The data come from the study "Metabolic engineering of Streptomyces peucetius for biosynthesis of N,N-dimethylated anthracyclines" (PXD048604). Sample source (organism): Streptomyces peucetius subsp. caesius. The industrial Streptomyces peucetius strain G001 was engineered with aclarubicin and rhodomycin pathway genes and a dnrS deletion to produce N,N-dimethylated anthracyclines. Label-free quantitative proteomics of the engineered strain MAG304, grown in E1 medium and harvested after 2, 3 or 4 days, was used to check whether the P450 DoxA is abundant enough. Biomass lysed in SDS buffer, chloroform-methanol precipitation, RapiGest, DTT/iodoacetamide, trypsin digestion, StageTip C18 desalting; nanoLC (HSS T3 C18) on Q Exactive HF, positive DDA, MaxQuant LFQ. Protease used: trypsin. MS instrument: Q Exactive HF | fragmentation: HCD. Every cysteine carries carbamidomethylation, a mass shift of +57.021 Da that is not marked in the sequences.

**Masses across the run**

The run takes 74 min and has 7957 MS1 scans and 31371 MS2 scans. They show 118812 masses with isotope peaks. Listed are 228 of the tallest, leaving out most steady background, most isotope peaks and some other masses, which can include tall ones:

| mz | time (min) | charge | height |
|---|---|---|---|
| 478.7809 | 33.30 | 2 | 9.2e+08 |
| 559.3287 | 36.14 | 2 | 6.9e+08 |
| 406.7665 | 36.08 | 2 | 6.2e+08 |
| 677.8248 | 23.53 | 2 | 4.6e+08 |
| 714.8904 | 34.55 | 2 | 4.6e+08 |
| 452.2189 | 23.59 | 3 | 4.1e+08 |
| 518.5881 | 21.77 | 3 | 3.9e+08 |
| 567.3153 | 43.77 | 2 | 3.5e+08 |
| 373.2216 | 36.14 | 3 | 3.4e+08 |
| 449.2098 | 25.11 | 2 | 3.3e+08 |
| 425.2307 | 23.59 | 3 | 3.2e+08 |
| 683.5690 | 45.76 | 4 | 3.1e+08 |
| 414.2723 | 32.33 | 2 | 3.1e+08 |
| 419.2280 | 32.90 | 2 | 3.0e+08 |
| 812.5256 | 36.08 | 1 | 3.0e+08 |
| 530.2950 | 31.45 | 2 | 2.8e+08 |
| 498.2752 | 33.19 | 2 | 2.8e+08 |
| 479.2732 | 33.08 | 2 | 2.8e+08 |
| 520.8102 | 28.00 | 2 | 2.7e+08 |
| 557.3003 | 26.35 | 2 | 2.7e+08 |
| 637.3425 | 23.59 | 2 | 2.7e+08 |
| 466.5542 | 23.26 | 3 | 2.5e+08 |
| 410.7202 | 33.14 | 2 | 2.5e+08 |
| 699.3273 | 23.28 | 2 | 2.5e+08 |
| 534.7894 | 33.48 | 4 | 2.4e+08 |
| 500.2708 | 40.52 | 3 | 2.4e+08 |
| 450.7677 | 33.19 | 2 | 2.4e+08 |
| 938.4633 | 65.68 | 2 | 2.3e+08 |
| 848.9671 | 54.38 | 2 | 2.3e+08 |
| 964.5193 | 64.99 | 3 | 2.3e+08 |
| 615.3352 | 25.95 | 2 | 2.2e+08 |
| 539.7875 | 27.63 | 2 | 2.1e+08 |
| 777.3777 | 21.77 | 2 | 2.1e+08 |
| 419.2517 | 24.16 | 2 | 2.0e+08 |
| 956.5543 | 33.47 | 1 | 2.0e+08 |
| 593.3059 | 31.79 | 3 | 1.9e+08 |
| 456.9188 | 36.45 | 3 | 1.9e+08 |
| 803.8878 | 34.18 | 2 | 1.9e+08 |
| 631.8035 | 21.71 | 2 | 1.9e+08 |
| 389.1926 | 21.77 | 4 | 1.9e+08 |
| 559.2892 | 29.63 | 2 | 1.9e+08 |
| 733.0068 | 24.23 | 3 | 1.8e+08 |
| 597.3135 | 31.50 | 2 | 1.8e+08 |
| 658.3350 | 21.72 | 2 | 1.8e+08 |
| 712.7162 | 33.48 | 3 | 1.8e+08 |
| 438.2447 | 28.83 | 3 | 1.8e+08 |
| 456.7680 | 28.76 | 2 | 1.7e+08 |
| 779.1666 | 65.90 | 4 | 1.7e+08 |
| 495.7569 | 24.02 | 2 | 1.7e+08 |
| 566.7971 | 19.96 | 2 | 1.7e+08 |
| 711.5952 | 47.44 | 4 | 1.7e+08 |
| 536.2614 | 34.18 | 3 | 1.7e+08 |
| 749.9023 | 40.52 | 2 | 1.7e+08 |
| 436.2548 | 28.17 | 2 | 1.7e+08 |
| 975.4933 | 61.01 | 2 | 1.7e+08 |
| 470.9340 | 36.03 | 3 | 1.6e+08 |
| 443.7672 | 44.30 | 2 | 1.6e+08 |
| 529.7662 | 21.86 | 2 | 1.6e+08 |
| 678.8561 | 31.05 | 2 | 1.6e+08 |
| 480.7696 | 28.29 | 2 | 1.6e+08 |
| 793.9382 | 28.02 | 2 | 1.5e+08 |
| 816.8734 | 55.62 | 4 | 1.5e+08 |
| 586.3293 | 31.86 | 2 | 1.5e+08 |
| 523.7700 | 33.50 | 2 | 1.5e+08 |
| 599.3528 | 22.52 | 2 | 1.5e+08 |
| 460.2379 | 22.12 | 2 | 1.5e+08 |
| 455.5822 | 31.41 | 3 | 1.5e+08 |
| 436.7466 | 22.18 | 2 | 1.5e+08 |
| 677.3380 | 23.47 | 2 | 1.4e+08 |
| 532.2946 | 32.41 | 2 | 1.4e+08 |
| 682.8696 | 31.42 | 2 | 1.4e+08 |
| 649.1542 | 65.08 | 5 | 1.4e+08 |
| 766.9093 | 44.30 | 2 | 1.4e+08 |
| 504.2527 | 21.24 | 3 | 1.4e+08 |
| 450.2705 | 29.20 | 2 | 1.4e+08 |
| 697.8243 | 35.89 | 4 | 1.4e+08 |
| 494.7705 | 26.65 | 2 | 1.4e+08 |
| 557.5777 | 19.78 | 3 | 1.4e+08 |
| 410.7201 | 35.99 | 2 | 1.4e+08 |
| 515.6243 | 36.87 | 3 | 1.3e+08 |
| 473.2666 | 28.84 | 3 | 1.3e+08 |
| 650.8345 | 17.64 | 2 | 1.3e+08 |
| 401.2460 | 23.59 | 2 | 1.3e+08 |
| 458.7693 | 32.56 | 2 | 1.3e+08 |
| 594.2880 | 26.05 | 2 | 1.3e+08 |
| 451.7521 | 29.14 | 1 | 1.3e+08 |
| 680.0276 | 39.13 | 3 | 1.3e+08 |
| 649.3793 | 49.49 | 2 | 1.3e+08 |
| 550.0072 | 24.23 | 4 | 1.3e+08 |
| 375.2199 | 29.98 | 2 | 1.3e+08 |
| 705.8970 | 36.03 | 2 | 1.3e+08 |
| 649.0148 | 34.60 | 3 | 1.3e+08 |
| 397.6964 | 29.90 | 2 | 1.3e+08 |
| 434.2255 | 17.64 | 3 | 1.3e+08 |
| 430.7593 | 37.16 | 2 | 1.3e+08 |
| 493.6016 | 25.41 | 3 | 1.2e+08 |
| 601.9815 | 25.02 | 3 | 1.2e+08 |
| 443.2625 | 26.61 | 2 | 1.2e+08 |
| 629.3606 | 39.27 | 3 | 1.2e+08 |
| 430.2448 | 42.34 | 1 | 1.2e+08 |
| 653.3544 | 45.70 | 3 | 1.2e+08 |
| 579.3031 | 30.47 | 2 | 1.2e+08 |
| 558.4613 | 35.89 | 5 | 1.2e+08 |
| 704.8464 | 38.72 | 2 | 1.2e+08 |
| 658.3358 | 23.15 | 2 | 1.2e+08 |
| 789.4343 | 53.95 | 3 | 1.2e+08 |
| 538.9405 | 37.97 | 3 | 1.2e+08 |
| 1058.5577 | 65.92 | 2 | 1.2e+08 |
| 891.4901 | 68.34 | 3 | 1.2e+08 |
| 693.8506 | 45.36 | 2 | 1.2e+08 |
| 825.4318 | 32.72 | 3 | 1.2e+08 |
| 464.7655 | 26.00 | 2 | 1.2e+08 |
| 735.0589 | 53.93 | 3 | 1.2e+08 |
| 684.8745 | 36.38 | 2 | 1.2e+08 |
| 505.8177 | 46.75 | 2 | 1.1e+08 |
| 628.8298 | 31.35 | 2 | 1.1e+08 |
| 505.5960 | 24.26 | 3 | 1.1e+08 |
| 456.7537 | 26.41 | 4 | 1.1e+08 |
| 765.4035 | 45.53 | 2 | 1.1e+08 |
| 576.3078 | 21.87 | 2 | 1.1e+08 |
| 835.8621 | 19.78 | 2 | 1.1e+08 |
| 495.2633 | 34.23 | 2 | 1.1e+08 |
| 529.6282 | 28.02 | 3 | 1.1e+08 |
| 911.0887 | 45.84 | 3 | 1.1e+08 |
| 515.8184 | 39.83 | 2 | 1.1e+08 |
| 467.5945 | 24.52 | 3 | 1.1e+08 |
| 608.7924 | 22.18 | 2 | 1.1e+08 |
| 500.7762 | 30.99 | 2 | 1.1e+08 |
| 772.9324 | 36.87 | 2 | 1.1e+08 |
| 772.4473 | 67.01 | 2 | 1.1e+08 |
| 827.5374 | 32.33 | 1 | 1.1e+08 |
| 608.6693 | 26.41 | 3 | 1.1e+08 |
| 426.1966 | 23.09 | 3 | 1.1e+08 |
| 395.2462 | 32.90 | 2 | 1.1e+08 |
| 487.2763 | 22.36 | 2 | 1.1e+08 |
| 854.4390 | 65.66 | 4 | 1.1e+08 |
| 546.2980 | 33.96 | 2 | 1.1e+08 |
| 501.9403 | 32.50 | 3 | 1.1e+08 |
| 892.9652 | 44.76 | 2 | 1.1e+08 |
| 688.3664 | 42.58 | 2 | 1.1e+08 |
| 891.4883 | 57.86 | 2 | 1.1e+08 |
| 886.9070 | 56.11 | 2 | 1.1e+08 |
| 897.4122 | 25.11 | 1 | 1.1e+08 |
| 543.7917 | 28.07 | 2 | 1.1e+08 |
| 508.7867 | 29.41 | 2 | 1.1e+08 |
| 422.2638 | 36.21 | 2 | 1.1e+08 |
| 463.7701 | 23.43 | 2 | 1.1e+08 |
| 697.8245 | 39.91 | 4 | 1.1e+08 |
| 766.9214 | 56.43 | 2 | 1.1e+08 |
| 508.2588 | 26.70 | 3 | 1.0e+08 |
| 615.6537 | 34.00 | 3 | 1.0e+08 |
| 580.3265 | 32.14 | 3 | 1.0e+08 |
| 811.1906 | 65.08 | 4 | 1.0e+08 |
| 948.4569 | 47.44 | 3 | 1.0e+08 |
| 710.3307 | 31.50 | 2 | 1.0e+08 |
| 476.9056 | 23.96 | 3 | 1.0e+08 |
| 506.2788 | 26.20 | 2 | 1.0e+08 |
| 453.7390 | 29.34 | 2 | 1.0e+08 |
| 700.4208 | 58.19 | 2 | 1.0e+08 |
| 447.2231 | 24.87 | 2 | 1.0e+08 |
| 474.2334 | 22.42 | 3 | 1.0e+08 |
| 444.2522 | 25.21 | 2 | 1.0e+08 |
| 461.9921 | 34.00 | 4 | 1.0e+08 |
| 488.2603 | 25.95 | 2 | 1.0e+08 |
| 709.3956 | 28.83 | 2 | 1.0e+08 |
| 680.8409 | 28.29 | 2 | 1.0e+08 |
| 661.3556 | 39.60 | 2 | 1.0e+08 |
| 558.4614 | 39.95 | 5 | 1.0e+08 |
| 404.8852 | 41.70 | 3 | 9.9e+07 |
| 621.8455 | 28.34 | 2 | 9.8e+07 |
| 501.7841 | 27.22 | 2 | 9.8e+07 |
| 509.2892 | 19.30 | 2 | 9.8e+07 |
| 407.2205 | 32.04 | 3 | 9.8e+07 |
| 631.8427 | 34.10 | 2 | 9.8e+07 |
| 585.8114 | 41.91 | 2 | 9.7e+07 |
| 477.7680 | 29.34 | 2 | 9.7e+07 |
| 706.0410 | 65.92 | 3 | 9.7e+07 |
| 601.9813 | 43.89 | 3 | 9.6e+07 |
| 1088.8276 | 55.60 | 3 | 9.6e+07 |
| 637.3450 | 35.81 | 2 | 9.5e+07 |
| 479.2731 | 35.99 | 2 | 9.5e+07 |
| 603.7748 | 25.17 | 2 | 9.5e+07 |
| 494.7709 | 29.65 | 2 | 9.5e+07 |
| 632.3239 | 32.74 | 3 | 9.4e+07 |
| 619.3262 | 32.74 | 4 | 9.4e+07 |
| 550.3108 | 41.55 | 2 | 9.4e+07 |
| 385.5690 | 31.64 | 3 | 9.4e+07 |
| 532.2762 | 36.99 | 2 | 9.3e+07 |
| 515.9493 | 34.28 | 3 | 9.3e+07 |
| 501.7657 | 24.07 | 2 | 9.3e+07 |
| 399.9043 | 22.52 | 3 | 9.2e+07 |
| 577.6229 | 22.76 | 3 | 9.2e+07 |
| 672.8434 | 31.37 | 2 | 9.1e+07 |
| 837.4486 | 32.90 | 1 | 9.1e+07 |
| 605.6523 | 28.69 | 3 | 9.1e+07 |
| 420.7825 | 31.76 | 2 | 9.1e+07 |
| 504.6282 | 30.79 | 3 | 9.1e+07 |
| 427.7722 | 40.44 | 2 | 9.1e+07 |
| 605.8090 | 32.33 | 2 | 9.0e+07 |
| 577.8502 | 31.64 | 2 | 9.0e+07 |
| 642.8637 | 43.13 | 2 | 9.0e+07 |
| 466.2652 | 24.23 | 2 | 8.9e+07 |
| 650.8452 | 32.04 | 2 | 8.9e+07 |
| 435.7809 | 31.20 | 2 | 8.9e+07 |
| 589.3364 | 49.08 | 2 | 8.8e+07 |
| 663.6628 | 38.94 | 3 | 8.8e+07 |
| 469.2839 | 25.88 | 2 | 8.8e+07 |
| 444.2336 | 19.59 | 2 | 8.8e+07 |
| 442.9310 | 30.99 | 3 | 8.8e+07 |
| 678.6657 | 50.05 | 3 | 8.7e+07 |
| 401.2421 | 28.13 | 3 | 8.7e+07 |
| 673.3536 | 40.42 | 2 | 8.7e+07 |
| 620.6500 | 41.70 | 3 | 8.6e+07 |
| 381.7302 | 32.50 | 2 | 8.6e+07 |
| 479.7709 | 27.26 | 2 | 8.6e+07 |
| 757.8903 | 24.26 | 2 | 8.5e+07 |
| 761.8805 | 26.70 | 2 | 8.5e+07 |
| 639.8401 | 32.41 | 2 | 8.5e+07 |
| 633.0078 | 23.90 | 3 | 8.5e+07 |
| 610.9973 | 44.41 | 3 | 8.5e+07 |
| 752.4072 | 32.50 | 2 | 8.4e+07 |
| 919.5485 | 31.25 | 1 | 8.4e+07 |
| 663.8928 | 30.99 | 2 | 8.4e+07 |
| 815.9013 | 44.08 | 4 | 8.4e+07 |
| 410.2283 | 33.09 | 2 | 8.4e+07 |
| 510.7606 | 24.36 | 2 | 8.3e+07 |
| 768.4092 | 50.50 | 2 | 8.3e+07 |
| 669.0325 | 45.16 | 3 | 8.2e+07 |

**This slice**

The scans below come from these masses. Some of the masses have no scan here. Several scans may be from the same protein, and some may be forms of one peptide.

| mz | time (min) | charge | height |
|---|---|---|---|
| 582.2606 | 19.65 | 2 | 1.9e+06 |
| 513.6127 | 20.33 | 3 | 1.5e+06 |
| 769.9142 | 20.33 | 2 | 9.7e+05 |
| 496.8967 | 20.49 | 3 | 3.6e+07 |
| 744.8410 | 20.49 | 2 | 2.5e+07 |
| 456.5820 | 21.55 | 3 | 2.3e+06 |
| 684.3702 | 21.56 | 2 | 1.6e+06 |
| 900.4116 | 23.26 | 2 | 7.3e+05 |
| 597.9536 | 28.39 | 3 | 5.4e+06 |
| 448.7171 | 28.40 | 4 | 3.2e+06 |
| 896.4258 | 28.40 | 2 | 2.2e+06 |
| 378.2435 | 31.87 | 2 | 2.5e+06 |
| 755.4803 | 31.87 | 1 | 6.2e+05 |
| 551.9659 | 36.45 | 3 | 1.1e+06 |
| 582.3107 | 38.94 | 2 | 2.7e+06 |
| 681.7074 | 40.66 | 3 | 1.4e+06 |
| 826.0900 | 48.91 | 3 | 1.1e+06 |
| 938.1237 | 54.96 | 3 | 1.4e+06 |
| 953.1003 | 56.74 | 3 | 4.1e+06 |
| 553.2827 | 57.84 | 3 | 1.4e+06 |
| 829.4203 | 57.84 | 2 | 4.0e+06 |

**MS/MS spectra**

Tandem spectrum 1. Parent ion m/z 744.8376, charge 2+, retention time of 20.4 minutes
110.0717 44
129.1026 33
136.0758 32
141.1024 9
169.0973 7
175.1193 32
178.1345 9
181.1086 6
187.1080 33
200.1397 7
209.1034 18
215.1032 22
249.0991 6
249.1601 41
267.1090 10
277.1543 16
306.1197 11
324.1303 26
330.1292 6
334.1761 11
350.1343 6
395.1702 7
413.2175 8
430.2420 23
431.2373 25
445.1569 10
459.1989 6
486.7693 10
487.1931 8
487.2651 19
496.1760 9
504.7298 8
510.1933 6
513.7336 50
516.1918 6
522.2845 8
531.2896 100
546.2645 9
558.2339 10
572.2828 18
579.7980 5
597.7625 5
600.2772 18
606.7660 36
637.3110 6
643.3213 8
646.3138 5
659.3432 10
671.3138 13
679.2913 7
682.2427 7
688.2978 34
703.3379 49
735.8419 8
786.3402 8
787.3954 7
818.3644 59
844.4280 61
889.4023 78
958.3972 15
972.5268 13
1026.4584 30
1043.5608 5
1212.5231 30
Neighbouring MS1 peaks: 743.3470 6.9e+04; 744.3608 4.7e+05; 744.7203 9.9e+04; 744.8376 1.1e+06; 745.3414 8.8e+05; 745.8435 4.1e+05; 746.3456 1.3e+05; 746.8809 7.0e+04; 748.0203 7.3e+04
Explained peaks:
175.1193: y(1) +R
430.2420: y(4) +PSA
531.2896: y(5) +T
646.3138: y(6) +D
703.3379: y(7) +G
818.3644: y(8) +D
889.4023: y(9) +A
1026.4584: y(10) +H
513.7336: y(10)^2+
1212.5231: y(12) +GE
606.7660: y(12)^2+
688.2978: y(13)^2+ +Y
277.1543: b(2) +IY
334.1761: b(3) +G
600.2772: b(5) +EH
671.3138: b(6) +A
786.3402: b(7) +D
958.3972: b(9) +GD
413.2175: y(4)-NH3
504.7298: y(10)-H2O^2+
597.7625: y(12)-H2O^2+
679.2913: y(13)-H2O^2+
249.1601: a(2)
572.2828: a(5)
643.3213: a(6)
181.1086: internal HA-CO
209.1034: internal HA
249.0991: internal EH-H2O
267.1090: internal EH
306.1197: internal GEH-H2O
324.1303: internal GEH
350.1343: internal YGE
395.1702: internal GEHA
487.1931: internal YGEH
110.0717: immonium H
136.0758: immonium Y
Shortlist:
1. IYGEHADGDTPSAR: high

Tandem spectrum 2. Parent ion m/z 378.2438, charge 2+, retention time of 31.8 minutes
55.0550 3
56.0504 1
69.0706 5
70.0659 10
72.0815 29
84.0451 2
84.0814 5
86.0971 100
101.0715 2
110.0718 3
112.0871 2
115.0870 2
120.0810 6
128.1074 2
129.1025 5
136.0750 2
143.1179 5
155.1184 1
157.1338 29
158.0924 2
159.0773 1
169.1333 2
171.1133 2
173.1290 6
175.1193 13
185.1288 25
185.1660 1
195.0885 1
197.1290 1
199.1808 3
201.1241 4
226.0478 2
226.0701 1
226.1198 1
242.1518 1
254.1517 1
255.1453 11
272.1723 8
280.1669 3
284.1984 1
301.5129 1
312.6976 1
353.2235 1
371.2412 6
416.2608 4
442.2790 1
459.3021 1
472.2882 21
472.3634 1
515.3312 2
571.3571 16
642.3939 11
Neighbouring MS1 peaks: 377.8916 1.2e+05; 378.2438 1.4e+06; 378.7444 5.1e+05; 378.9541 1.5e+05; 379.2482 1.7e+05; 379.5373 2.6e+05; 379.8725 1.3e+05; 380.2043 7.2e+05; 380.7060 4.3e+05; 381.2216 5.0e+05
Explained peaks:
175.1193: y(1) +R
272.1723: y(2) +P
371.2412: y(3) +V
472.2882: y(4) +T
571.3571: y(5) +V
642.3939: y(6) +A
185.1288: b(2) +IA
284.1984: b(3) +V
158.0924: y(1)-NH3
255.1453: y(2)-NH3
312.6976: y(6)-H2O^2+
157.1338: a(2)
143.1179: internal AV-CO
169.1333: internal VP-CO
171.1133: internal AV
173.1290: internal VT-CO
197.1290: internal VP
201.1241: internal VT
70.0659: immonium P
72.0815: immonium V
86.0971: immonium L/I
112.0871: immonium R-NH3
Shortlist:
1. IAVTVPR: very high

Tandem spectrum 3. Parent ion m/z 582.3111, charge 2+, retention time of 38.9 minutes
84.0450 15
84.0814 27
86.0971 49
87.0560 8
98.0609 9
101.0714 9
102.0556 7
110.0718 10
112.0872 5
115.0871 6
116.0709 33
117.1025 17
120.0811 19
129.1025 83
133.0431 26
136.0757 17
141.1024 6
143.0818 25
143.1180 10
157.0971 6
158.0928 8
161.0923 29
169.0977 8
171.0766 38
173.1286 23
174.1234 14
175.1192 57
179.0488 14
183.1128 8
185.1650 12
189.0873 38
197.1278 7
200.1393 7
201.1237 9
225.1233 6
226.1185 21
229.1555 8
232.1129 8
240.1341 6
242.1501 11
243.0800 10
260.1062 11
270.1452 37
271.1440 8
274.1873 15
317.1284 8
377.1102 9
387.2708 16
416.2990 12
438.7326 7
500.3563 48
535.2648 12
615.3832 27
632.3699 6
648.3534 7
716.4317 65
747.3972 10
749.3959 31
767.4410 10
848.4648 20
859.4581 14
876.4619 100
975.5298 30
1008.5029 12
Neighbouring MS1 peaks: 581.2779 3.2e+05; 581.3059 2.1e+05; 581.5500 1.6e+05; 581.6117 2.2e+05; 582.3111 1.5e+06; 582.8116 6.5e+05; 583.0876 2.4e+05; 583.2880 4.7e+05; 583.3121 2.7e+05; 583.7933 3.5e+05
Explained peaks:
175.1192: y(1) +R
274.1873: y(2) +V
387.2708: y(3) +L
500.3563: y(4) +I
615.3832: y(5) +D
716.4317: y(6) +T
876.4619: y(7) +C
438.7326: y(7)^2+
975.5298: y(8) +V
189.0873: b(2) +ST
158.0928: y(1)-NH3
171.0766: b(2)-H2O
270.1452: b(3)-H2O
161.0923: a(2)
173.1286: internal TV-CO
183.1128: internal TV-H2O
201.1237: internal TV
232.1129: internal VC-CO
260.1062: internal VC
377.1102: internal CTD
86.0971: immonium L/I
112.0872: immonium R-NH3
133.0431: immonium C(cam)
Shortlist:
1. STVCTDILVR: very high

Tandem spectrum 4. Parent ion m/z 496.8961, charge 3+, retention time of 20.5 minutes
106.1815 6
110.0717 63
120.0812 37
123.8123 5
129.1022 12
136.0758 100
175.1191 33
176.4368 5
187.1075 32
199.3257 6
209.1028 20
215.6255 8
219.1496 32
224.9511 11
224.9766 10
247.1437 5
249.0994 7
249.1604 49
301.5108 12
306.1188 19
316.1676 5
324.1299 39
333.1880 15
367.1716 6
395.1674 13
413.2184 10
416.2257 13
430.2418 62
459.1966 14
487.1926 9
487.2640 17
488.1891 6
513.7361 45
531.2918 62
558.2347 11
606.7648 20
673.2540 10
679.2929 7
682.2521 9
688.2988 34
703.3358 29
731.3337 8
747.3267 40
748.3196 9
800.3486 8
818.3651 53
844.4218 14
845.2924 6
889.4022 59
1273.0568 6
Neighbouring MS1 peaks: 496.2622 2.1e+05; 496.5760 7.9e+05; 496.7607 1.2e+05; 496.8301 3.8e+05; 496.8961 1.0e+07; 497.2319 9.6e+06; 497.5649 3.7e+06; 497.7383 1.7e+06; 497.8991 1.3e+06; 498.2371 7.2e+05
The same neutral mass as scan 1, in a different charge state and at about the same time. The peaks in common include scan 1's y(4), y(5), y(7), y(8), y(9), y(10)^2+, y(12)^2+ and y(13)^2+.
Explained peaks:
175.1191: y(1) +R
333.1880: y(3) +SA
430.2418: y(4) +P
215.6255: y(4)^2+
531.2918: y(5) +T
703.3358: y(7) +GD
818.3651: y(8) +D
889.4022: y(9) +A
513.7361: y(10)^2+ +H
606.7648: y(12)^2+ +GE
688.2988: y(13)^2+ +Y
413.2184: y(4)-NH3
800.3486: y(8)-H2O
679.2929: y(13)-H2O^2+
316.1676: b(3)-H2O
249.1604: a(2)
209.1028: internal HA
306.1188: internal GEH-H2O
324.1299: internal GEH
395.1674: internal GEHA
487.1926: internal YGEH
110.0717: immonium H
136.0758: immonium Y
Shortlist:
1. IYGEHADGDTPSAR: very high

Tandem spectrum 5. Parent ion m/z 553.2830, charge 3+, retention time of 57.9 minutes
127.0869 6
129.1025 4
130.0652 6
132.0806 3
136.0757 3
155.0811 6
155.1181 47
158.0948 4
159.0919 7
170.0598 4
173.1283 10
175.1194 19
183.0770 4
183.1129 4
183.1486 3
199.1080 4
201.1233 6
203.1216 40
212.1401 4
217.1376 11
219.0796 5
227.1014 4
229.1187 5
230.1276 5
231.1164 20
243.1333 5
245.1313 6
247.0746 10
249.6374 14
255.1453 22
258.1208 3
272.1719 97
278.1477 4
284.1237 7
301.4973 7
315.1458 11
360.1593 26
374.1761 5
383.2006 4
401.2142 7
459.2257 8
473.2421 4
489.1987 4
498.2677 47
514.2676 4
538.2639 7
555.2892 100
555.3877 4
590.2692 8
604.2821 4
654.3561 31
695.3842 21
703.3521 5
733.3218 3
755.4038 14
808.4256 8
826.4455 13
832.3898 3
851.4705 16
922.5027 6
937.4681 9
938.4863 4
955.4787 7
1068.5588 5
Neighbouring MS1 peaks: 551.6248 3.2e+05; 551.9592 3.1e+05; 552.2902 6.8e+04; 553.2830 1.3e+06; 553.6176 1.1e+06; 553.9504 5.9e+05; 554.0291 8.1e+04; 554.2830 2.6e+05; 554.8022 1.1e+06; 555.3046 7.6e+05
Explained peaks:
175.1194: y(1) +R
272.1719: y(2) +P
401.2142: y(3) +E
498.2677: y(4) +P
249.6374: y(4)^2+
555.2892: y(5) +G
278.1477: y(5)^2+
654.3561: y(6) +V
755.4038: y(7) +T
826.4455: y(8) +A
955.4787: y(9) +E
1068.5588: y(10) +L
231.1164: b(2) +VM
459.2257: b(4) +LD
590.2692: b(5) +M
703.3521: b(6) +L
832.3898: b(7) +E
158.0948: y(1)-NH3
255.1453: y(2)-NH3
383.2006: y(3)-H2O
538.2639: y(5)-NH3
808.4256: y(8)-H2O
937.4681: y(9)-H2O
203.1216: a(2)
127.0869: internal GP-CO
155.0811: internal GP
173.1283: internal TV-CO
183.1129: internal TV-H2O
199.1080: internal PE-CO
201.1233: internal TV
217.1376: internal ML-CO
219.0796: internal DM-CO
227.1014: internal PE
229.1187: internal LD
243.1333: internal LE
245.1313: internal ML
247.0746: internal DM
284.1237: internal GPE
360.1593: internal MLD
374.1761: internal MLE
473.2421: internal LDML
489.1987: internal DMLE
Shortlist:
1. VMLDMLEATVGPEPR: very high

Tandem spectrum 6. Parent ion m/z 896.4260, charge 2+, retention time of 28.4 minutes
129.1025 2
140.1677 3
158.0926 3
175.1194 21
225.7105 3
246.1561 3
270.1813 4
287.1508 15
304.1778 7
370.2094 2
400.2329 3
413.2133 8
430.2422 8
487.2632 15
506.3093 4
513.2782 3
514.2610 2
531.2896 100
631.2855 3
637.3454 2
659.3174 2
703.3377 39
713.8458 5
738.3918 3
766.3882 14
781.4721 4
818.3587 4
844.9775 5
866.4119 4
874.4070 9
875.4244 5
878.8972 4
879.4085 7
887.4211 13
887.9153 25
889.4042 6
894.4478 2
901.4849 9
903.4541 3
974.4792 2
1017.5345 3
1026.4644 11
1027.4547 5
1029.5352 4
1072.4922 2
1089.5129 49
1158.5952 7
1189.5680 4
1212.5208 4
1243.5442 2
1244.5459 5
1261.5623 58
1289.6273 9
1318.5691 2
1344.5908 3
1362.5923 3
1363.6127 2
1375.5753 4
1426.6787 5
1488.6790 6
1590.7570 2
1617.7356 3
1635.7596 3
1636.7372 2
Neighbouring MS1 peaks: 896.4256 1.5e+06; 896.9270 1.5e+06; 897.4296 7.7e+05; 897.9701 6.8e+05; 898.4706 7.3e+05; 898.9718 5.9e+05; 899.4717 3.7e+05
Relative to scan 4, the neutral mass is about 303.17 Da heavier. Shared peaks include scan 4's y(1), y(4), y(5), y(7), y(8) and y(9).
Explained peaks:
175.1194: y(1) +R
246.1561: y(2) +A
430.2422: y(4) +PS
531.2896: y(5) +T
703.3377: y(7) +GD
818.3587: y(8) +D
889.4042: y(9) +A
1026.4644: y(10) +H
1212.5208: y(12) +GE
1375.5753: y(13) +Y
1488.6790: y(14) +I
304.1778: b(2) +FR
637.3454: b(5) +IYG
766.3882: b(6) +E
903.4541: b(7) +H
974.4792: b(8) +A
1089.5129: b(9) +D
1261.5623: b(11) +GD
631.2855: b(11)^2+
1362.5923: b(12) +T
1617.7356: b(15) +PSA
158.0926: y(1)-NH3
413.2133: y(4)-NH3
513.2782: y(5)-H2O
514.2610: y(5)-NH3
287.1508: b(2)-NH3
400.2329: b(3)-NH3
1072.4922: b(9)-NH3
1243.5442: b(11)-H2O
1244.5459: b(11)-NH3
1344.5908: b(12)-H2O
738.3918: a(6)
887.4211: parent-H2O^2+
887.9153: parent-NH3^2+
Shortlist:
1. FRIYGEHADGDTPSAR: very high

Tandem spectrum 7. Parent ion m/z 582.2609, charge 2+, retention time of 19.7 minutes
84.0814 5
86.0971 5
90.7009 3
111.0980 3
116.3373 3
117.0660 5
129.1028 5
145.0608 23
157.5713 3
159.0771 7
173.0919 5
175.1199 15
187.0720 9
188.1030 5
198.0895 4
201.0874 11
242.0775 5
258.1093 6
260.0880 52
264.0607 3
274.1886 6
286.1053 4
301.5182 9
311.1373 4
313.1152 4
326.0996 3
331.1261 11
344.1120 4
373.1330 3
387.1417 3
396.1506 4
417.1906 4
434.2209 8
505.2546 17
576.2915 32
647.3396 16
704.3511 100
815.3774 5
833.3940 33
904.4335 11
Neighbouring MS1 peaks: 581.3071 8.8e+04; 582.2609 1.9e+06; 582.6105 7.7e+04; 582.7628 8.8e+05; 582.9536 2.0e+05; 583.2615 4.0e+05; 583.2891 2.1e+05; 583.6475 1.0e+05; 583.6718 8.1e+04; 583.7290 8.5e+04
Explained peaks:
175.1199: y(1) +R
274.1886: y(2) +V
434.2209: y(3) +C
505.2546: y(4) +A
576.2915: y(5) +A
647.3396: y(6) +A
704.3511: y(7) +G
833.3940: y(8) +E
904.4335: y(9) +A
145.0608: b(2) +SG
260.0880: b(3) +D
331.1261: b(4) +A
417.1906: y(3)-NH3
815.3774: y(8)-H2O
242.0775: b(3)-H2O
313.1152: b(4)-H2O
117.0660: a(2)
159.0771: internal DA-CO
173.0919: internal AE-CO
187.0720: internal DA
201.0874: internal AE
258.1093: internal AEG
Shortlist:
1. SGDAEGAAACVR: very high

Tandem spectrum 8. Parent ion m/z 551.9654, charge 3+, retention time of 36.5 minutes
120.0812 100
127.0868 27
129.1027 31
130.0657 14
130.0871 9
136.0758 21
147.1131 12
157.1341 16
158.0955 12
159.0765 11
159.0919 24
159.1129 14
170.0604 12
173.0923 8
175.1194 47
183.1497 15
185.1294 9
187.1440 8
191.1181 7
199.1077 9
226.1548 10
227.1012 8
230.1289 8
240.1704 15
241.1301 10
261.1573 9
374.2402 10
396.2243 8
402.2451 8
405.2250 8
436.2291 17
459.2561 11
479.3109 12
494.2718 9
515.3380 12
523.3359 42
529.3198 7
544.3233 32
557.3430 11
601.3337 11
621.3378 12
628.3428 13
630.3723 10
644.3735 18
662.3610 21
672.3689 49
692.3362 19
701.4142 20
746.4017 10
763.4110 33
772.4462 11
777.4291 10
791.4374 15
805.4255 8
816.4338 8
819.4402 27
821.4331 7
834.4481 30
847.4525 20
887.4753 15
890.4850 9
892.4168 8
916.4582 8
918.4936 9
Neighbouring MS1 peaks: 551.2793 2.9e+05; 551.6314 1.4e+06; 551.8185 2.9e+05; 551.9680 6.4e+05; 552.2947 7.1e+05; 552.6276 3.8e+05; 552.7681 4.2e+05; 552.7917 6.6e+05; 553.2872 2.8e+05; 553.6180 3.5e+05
Explained peaks:
662.3610: y(5)
763.4110: y(6) +T
834.4481: y(7) +A
601.3337: b(5)
672.3689: b(6) +A
819.4402: b(7) +F
890.4850: b(8) +A
816.4338: y(7)-H2O
187.1440: a(2)
644.3735: a(6)
791.4374: a(7)
405.2250: internal TFR
120.0812: immonium F
Shortlist:
1. TLRETAFATFRPKD at M+1: high

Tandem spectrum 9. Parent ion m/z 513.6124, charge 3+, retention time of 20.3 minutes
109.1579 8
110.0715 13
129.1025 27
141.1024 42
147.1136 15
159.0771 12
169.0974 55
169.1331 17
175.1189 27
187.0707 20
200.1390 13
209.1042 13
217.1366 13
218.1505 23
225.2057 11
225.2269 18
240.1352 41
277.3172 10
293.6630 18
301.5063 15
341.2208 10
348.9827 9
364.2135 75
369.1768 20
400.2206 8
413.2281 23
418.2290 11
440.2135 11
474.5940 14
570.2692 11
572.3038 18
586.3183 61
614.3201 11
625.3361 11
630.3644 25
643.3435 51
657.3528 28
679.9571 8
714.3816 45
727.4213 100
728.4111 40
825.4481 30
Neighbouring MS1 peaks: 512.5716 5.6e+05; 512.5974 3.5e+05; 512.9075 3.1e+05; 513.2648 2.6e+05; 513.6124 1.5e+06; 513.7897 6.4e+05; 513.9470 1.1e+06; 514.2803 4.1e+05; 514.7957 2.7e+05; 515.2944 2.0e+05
Explained peaks:
147.1136: y(1) +K
218.1505: y(2) +A
418.2290: y(4) +AE
586.3183: y(6) +PA
293.6630: y(6)^2+
657.3528: y(7) +A
825.4481: y(9) +PA
413.2281: y(9)^2+
200.1390: b(2) +KA
572.3038: b(6)
643.3435: b(7) +A
714.3816: b(8) +A
129.1025: y(1)-H2O
400.2206: y(4)-H2O
625.3361: b(7)-H2O
240.1352: internal AAP
369.1768: internal PAAE
440.2135: internal PAAEA
Shortlist:
1. KAETAAAAPAAPAAEAK: very high

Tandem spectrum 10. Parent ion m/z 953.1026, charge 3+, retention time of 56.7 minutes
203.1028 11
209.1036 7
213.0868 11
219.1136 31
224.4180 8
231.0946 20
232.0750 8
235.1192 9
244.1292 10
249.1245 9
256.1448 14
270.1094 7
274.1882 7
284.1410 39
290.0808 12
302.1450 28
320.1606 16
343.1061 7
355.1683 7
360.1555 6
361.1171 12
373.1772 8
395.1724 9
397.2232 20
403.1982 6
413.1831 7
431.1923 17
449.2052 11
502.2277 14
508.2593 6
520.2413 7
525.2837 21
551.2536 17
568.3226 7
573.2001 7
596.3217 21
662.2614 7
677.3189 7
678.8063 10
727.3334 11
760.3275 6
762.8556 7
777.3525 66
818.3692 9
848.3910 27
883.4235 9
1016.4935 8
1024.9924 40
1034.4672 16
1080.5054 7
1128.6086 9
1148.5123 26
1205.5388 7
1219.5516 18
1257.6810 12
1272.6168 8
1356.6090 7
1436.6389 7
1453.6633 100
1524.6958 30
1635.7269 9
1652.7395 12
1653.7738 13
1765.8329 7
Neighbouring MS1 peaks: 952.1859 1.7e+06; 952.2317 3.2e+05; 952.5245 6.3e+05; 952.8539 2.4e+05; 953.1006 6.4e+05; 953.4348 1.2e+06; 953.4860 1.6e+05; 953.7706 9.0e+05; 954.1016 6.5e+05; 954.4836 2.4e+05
Explained peaks:
551.2536: y(4)
777.3525: y(6) +PE
848.3910: y(7) +A
1034.4672: y(8) +W
1148.5123: y(9) +N
1219.5516: y(10) +A
1356.6090: y(11) +H
678.8063: y(11)^2+
1453.6633: y(12) +P
727.3334: y(12)^2+
1524.6958: y(13) +A
762.8556: y(13)^2+
1652.7395: y(14) +Q
1765.8329: y(15) +L
883.4235: y(15)^2+
1024.9924: y(17)^2+ +PW
219.1136: b(2) +AF
320.1606: b(3) +T
449.2052: b(4) +E
520.2413: b(5) +A
1205.5388: b(10)
760.3275: y(6)-NH3
1436.6389: y(12)-NH3
1635.7269: y(14)-NH3
818.3692: y(14)-NH3^2+
431.1923: b(4)-H2O
502.2277: b(5)-H2O
662.2614: b(6)-H2O
209.1036: internal HA
232.0750: internal AC
235.1192: internal PH
249.1245: internal FT
256.1448: internal PW-CO
284.1410: internal PW
290.0808: internal CE
343.1061: internal EAC-H2O
361.1171: internal EAC
395.1724: internal EPW-H2O
397.2232: internal PWL
413.1831: internal EPW
525.2837: internal PWLQ
596.3217: internal PWLQA
677.3189: internal PHANWA
Shortlist:
1. AFTEACEPWLQAPHANWAPENFDR: very high

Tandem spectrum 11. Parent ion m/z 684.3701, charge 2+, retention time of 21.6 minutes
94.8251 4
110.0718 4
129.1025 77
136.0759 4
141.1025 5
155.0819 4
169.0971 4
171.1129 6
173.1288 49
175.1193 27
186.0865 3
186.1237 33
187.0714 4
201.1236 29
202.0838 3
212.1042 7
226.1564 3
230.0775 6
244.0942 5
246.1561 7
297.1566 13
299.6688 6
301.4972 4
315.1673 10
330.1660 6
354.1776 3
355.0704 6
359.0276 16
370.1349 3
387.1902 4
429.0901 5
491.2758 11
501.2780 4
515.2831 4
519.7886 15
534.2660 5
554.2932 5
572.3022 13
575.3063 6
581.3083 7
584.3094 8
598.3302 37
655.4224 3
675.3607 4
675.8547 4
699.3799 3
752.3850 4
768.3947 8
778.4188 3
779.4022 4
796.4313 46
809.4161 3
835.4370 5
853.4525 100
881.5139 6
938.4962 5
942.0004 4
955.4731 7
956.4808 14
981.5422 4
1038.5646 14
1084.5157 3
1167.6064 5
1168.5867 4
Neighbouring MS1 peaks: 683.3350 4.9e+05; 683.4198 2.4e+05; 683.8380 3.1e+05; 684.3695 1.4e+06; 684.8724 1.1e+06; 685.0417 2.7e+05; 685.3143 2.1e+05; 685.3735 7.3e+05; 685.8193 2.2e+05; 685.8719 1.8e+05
Explained peaks:
175.1193: y(1) +R
246.1561: y(2) +A
501.2780: y(5) +PAS
598.3302: y(6) +P
699.3799: y(7) +T
796.4313: y(8) +P
853.4525: y(9) +G
981.5422: y(10) +K
491.2758: y(10)^2+
1038.5646: y(11) +G
519.7886: y(11)^2+
1167.6064: y(12) +E
584.3094: y(12)^2+
201.1236: b(2) +SL
330.1660: b(3) +E
387.1902: b(4) +G
515.2831: b(5) +K
572.3022: b(6) +G
581.3083: y(6)-NH3
778.4188: y(8)-H2O
779.4022: y(8)-NH3
835.4370: y(9)-H2O
575.3063: y(12)-H2O^2+
554.2932: b(6)-H2O
173.1288: a(2)
675.3607: parent-H2O^2+
675.8547: parent-NH3^2+
141.1025: internal PA-CO
155.0819: internal GP
169.0971: internal PA
186.1237: internal GK
187.0714: internal EG
297.1566: internal EGK-H2O
315.1673: internal EGK
Shortlist:
1. SLEGKGPTPPASAR: very high

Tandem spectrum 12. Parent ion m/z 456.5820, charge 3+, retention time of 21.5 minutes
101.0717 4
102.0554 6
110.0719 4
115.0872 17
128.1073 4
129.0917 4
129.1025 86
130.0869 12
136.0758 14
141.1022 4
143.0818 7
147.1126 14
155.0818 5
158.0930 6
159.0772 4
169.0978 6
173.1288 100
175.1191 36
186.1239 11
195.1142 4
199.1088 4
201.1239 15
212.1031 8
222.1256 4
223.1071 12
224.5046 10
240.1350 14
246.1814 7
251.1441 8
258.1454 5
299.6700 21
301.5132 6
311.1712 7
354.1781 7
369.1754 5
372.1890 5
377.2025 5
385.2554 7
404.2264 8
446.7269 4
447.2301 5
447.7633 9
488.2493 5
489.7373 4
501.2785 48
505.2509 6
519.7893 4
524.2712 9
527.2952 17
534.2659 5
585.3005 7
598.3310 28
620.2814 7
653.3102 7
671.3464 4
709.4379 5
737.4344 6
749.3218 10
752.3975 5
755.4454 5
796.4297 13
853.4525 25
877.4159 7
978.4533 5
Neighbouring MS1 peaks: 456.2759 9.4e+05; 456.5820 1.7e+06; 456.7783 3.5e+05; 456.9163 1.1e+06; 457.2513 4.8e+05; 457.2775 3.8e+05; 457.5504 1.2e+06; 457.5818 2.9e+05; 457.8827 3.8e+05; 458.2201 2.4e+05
The same neutral mass as scan 11, in a different charge state and at about the same time. The peaks in common include scan 11's b(2), y(1), y(5), y(6), y(8), y(9) and y(11)^2+.
Explained peaks:
175.1191: y(1) +R
404.2264: y(4) +ASA
501.2785: y(5) +P
251.1441: y(5)^2+
598.3310: y(6) +P
299.6700: y(6)^2+
796.4297: y(8) +PT
853.4525: y(9) +G
519.7893: y(11)^2+ +GK
201.1239: b(2) +SL
258.1454: b(5)^2+ +EGK
158.0930: y(1)-NH3
369.1754: b(4)-H2O
752.3975: b(8)-H2O
173.1288: a(2)
141.1022: internal PA-CO
155.0818: internal GP
159.0772: internal AS
169.0978: internal PA
186.1239: internal GK
195.1142: internal PP
199.1088: internal PT
372.1890: internal EGKG
102.0554: immonium E
Shortlist:
1. SLEGKGPTPPASAR: very high
Probably mixed in: RAAVEPLR, charge 2, m/z 456.28; its peaks: y(3) 385.2554, b(5) 527.2952, b(7) 737.4344, y(7) 755.4454

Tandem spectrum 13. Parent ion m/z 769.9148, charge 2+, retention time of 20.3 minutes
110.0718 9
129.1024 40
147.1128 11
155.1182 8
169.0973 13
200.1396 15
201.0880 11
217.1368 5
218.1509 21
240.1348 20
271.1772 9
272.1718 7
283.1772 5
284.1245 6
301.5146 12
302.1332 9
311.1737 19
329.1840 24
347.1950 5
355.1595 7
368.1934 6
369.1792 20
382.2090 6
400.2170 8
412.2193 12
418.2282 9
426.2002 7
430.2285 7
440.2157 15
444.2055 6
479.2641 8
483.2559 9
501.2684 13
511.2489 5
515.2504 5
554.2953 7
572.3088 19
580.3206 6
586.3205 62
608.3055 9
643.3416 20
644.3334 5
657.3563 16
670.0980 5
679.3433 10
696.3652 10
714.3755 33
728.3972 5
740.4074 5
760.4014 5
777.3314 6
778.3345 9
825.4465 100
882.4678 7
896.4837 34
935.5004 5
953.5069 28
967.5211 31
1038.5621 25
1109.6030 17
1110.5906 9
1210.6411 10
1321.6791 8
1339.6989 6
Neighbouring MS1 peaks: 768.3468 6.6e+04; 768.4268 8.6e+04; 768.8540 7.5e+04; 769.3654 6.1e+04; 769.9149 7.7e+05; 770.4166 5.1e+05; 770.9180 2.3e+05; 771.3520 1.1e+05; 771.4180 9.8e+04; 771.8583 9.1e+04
Same neutral mass as scan 9, in a different charge state and at about the same time. The peaks in common include that scan's b(7), b(8), y(1), y(2), y(4), y(6), y(7) and y(9).
Explained peaks:
147.1128: y(1) +K
218.1509: y(2) +A
347.1950: y(3) +E
418.2282: y(4) +A
586.3205: y(6) +PA
657.3563: y(7) +A
728.3972: y(8) +A
825.4465: y(9) +P
896.4837: y(10) +A
967.5211: y(11) +A
1038.5621: y(12) +A
1109.6030: y(13) +A
1210.6411: y(14) +T
1339.6989: y(15) +E
200.1396: b(2) +KA
329.1840: b(3) +E
430.2285: b(4) +T
501.2684: b(5) +A
572.3088: b(6) +A
643.3416: b(7) +A
714.3755: b(8) +A
882.4678: b(10) +PA
953.5069: b(11) +A
1321.6791: b(15)
129.1024: y(1)-H2O
400.2170: y(4)-H2O
311.1737: b(3)-H2O
412.2193: b(4)-H2O
483.2559: b(5)-H2O
554.2953: b(6)-H2O
696.3652: b(8)-H2O
935.5004: b(11)-H2O
169.0973: internal AP
201.0880: internal AE
240.1348: internal AAP
284.1245: internal AET-H2O
302.1332: internal AET
369.1792: internal PAAE
440.2157: internal PAAEA
479.2641: internal PAAPAA
Shortlist:
1. KAETAAAAPAAPAAEAK: very high

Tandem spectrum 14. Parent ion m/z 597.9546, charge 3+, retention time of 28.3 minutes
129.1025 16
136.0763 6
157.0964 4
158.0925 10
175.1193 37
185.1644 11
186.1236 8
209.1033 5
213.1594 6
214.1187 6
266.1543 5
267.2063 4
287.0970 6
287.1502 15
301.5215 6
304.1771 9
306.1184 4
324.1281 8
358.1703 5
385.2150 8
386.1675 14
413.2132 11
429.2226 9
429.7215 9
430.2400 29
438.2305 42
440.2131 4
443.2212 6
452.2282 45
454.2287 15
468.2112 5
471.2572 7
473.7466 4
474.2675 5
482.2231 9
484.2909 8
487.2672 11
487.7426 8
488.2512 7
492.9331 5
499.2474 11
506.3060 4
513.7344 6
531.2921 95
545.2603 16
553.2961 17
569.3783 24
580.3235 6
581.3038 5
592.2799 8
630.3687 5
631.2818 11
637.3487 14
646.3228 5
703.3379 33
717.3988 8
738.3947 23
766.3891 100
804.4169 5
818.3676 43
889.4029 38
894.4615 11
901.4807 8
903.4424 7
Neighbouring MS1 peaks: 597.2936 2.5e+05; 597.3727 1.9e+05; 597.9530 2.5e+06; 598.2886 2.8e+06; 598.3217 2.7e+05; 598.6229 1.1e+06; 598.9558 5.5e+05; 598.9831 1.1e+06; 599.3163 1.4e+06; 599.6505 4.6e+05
Same neutral mass as scan 6, at another charge and at about the same time. Recurring here: scan 6's b(7), b(11)^2+, y(1), y(4), y(5), y(7), y(8) and y(9).
Explained peaks:
175.1193: y(1) +R
430.2400: y(4) +PSA
531.2921: y(5) +T
646.3228: y(6) +D
703.3379: y(7) +G
818.3676: y(8) +D
889.4029: y(9) +A
513.7344: y(10)^2+ +H
304.1771: b(2) +FR
580.3235: b(4) +IY
637.3487: b(5) +G
766.3891: b(6) +E
903.4424: b(7) +H
452.2282: b(7)^2+
487.7426: b(8)^2+ +A
545.2603: b(9)^2+ +D
631.2818: b(11)^2+ +GD
158.0925: y(1)-NH3
413.2132: y(4)-NH3
287.1502: b(2)-NH3
443.2212: b(7)-H2O^2+
738.3947: a(6)
592.2799: parent-NH3^3+
209.1033: internal HA
306.1184: internal GEH-H2O
324.1281: internal GEH
136.0763: immonium Y
Shortlist:
1. FRIYGEHADGDTPSAR: very high

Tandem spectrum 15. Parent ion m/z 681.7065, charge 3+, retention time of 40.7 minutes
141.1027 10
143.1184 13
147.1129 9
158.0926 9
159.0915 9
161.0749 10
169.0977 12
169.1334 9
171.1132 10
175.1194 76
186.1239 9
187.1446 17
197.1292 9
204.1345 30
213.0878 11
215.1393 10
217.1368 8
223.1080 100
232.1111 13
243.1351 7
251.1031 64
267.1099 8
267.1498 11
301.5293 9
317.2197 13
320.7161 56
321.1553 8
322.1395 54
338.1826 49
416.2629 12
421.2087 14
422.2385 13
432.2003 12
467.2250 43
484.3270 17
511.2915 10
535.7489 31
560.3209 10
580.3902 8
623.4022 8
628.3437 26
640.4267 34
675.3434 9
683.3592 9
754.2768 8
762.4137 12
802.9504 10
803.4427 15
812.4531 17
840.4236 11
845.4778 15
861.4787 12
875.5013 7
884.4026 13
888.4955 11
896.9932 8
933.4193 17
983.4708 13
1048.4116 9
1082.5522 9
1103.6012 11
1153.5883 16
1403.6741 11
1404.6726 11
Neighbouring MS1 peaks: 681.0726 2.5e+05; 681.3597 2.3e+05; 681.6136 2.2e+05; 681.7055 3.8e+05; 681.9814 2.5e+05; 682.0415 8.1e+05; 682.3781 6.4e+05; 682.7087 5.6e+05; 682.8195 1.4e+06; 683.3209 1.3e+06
Explained peaks:
175.1194: y(1) +R
640.4267: y(5)
320.7161: y(5)^2+
861.4787: y(15)^2+
251.1031: b(2) +SY
322.1395: b(3) +A
421.2087: b(4) +V
762.4137: b(7) +VLE
1403.6741: b(13)
158.0926: y(1)-NH3
623.4022: y(5)-NH3
802.9504: y(14)-H2O^2+
803.4427: y(14)-NH3^2+
888.4955: y(16)-NH3^2+
223.1080: a(2)
143.1184: internal AV-CO
169.1334: internal PV-CO
171.1132: internal AV
197.1292: internal PV
213.0878: internal DP
215.1393: internal LE-CO
243.1351: internal LE
1404.6726: b(13) M+1
Shortlist:
1. SYAVVLETPRDGDPVLRR: high

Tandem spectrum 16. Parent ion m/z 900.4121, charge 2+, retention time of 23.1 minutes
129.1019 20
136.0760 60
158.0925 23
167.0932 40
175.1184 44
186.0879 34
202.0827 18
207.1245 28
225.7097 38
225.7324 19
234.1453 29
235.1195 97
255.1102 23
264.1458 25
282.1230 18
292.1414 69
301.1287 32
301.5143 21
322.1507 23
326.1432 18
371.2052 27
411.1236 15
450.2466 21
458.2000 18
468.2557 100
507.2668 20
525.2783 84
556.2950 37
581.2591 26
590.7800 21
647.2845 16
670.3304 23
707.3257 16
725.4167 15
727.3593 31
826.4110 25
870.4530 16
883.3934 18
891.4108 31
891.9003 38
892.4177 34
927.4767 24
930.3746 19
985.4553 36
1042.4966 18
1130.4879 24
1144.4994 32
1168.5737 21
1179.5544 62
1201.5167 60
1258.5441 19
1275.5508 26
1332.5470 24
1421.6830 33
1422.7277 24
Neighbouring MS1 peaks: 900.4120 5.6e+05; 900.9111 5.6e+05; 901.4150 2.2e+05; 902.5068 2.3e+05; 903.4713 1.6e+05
Explained peaks: -
Shortlist: unidentified

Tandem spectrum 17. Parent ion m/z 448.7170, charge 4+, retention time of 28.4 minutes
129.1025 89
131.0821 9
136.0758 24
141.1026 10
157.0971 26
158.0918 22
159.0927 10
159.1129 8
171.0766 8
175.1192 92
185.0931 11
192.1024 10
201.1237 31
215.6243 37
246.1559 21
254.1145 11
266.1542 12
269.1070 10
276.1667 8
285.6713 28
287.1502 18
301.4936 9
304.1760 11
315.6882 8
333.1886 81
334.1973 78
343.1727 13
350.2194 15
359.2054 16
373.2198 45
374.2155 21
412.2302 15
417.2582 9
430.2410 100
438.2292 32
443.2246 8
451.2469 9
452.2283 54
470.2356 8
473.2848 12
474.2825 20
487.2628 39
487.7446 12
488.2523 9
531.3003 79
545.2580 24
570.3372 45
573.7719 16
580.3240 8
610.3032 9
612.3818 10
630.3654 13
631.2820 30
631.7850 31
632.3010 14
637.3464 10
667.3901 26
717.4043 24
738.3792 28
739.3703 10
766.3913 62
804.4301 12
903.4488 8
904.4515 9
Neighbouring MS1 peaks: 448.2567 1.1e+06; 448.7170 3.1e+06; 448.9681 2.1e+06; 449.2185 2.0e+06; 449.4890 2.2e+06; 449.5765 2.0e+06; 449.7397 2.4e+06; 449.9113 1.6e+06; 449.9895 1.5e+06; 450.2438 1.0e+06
The same neutral mass as scan 6, at another charge and at about the same time. Shared peaks include that scan's b(2), b(5), b(6), b(7), b(11)^2+, y(1), y(2) and y(4).
Explained peaks:
175.1192: y(1) +R
246.1559: y(2) +A
333.1886: y(3) +S
430.2410: y(4) +P
215.6243: y(4)^2+
304.1760: b(2) +FR
417.2582: b(3) +I
580.3240: b(4) +Y
637.3464: b(5) +G
766.3913: b(6) +E
903.4488: b(7) +H
452.2283: b(7)^2+
487.7446: b(8)^2+ +A
545.2580: b(9)^2+ +D
573.7719: b(10)^2+ +G
631.2820: b(11)^2+ +D
158.0918: y(1)-NH3
412.2302: y(4)-H2O
287.1502: b(2)-NH3
443.2246: b(7)-H2O^2+
185.0931: internal PS
136.0758: immonium Y
631.7850: b(11)^2+ M+1
904.4515: b(7) M+1
Shortlist:
1. FRIYGEHADGDTPSAR: very high
Probably mixed in: GVIVHMEQPSSVGGGGKR, charge 4, m/z 449.49; its peaks: b(2) 157.0971, y(6) 531.3003, y(7) 630.3654, y(8) 717.4043, y(9) 804.4301

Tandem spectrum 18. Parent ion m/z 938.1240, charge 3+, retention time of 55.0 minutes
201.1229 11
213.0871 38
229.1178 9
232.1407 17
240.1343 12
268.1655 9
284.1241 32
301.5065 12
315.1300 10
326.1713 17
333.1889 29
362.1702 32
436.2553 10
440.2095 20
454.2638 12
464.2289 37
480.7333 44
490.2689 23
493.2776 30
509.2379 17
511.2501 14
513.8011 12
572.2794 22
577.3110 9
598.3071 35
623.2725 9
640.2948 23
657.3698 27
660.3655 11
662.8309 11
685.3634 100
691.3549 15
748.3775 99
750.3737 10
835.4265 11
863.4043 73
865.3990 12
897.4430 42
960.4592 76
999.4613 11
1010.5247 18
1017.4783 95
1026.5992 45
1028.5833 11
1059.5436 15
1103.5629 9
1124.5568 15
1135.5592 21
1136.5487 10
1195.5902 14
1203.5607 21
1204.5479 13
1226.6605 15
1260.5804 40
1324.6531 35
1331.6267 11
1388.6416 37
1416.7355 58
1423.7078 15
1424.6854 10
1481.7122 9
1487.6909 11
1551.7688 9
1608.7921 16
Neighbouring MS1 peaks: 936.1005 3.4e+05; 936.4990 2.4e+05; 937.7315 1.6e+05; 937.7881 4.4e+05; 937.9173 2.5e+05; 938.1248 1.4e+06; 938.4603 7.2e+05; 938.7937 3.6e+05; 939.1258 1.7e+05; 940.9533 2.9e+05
Explained peaks:
232.1407: y(2) +GR
333.1889: y(3) +T
464.2289: y(4) +M
577.3110: y(5) +I
691.3549: y(6) +N
748.3775: y(7) +G
863.4043: y(8) +N(+0.98)
960.4592: y(9) +P
480.7333: y(9)^2+
1017.4783: y(10) +G
509.2379: y(10)^2+
1203.5607: y(11) +W
1260.5804: y(12) +G
1331.6267: y(13) +A
1388.6416: y(14) +G
1487.6909: y(15) +V
572.2794: b(6)
685.3634: b(7) +L
897.4430: b(9) +PD
1010.5247: b(10) +L
1124.5568: b(11) +N
598.3071: b(12)^2+ +A
1324.6531: b(13) +E
662.8309: b(13)^2+
1423.7078: b(14) +V
1551.7688: b(16) +GA
1608.7921: b(17) +G
999.4613: y(10)-H2O
657.3698: a(7)
201.1229: internal DL-CO
213.0871: internal PD
229.1178: internal DL
315.1300: internal NAE
326.1713: internal LPD
511.2501: internal PDLNA
640.2948: internal PDLNAE
Shortlist:
1. ARDTGALPDLNAEVGAGWGPN(+0.98)GNIMTGR at M+1: high

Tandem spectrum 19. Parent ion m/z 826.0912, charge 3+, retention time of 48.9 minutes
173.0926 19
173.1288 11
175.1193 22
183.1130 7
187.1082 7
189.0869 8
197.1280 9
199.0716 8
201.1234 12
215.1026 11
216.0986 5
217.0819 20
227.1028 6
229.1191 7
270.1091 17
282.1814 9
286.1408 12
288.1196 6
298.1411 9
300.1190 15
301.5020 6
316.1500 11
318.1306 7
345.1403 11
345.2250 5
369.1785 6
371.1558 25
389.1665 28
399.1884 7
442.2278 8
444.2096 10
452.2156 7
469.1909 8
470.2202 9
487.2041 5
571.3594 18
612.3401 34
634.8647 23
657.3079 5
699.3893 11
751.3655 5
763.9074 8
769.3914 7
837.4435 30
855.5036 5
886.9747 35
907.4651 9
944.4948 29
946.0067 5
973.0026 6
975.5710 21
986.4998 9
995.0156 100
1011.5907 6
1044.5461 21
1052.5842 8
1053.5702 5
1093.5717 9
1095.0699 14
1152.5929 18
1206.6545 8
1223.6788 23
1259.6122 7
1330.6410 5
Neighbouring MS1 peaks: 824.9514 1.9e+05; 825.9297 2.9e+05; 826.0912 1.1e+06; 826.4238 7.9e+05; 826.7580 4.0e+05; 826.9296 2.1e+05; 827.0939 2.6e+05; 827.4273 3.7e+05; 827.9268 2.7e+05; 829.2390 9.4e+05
Explained peaks:
175.1193: y(1) +R
975.5710: y(9)
634.8647: y(11)^2+ +HR
699.3893: y(12)^2+ +E
763.9074: y(13)^2+ +E
837.4435: y(14)^2+ +F
886.9747: y(15)^2+ +V
944.4948: y(16)^2+ +D
995.0156: y(17)^2+ +T
1044.5461: y(18)^2+ +V
1095.0699: y(19)^2+ +T
1152.5929: y(20)^2+ +D
173.0926: b(2) +AT
288.1196: b(3) +D
389.1665: b(4) +T
986.4998: y(17)-NH3^2+
270.1091: b(3)-H2O
371.1558: b(4)-H2O
470.2202: b(5)-H2O
173.1288: internal TV-CO
183.1130: internal TV-H2O
187.1082: internal DV-CO
189.0869: internal TD-CO
197.1280: internal PV
199.0716: internal TD-H2O
201.1234: internal TV
215.1026: internal DV
217.0819: internal TD
298.1411: internal DTV-H2O
300.1190: internal TDT-H2O
316.1500: internal DTV
318.1306: internal TDT
Shortlist:
1. ATDTVTDVFEEHRPVLTGVAYR: very high

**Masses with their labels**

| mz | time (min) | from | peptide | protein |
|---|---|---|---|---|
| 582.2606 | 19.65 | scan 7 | SGDAEGAAACVR | - |
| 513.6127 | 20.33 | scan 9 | KAETAAAAPAAPAAEAK | - |
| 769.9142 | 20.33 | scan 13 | KAETAAAAPAAPAAEAK | - |
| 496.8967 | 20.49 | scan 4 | IYGEHADGDTPSAR | Class I SAM-dependent methyltransferase (A0ABY6II33) |
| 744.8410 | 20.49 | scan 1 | IYGEHADGDTPSAR | Class I SAM-dependent methyltransferase (A0ABY6II33) |
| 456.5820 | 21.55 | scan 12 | SLEGKGPTPPASAR | - |
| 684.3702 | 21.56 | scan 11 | SLEGKGPTPPASAR | - |
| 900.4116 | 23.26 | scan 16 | unknown | - |
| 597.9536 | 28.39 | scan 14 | FRIYGEHADGDTPSAR | Class I SAM-dependent methyltransferase (A0ABY6II33) |
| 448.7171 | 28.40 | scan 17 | FRIYGEHADGDTPSAR | Class I SAM-dependent methyltransferase (A0ABY6II33) |
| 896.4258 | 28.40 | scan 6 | FRIYGEHADGDTPSAR | Class I SAM-dependent methyltransferase (A0ABY6II33) |
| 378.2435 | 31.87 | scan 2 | IAVTVPR | Class I SAM-dependent methyltransferase (A0ABY6I7K7) |
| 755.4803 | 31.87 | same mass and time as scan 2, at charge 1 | IAVTVPR | Class I SAM-dependent methyltransferase (A0ABY6I7K7) |
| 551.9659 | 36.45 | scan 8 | TLRETAFATFRPKD at M+1 | - |
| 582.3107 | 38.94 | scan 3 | STVCTDILVR | dpsH |
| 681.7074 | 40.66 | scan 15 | SYAVVLETPRDGDPVLRR | dpsH |
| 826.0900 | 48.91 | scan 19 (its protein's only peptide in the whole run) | ATDTVTDVFEEHRPVLTGVAYR | RNA polymerase sigma-70 factor (A0ABY6I1N3) (rests on one peptide) |
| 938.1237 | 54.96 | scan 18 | ARDTGALPDLNAEVGAGWGPN(+0.98)GNIMTGR at M+1 | - |
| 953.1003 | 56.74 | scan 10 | AFTEACEPWLQAPHANWAPENFDR | - |
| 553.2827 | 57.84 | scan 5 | VMLDMLEATVGPEPR | Class I SAM-dependent methyltransferase (A0ABY6II33) |
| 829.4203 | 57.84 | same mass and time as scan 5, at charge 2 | VMLDMLEATVGPEPR | Class I SAM-dependent methyltransferase (A0ABY6II33) |

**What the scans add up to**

- Scans 1, 4, 5, 6, 14 and 17: 3 peptides of Class I SAM-dependent methyltransferase (OGH68_24605, A0ABY6II33). These scans cover residues 10-24 and 184-199 of its 229 residues.
- Scans 3 and 15: 2 peptides of Daunorubicin biosynthesis enzyme (dpsH, Q9ZAT9). These scans cover residues 149-176 of its 194 residues.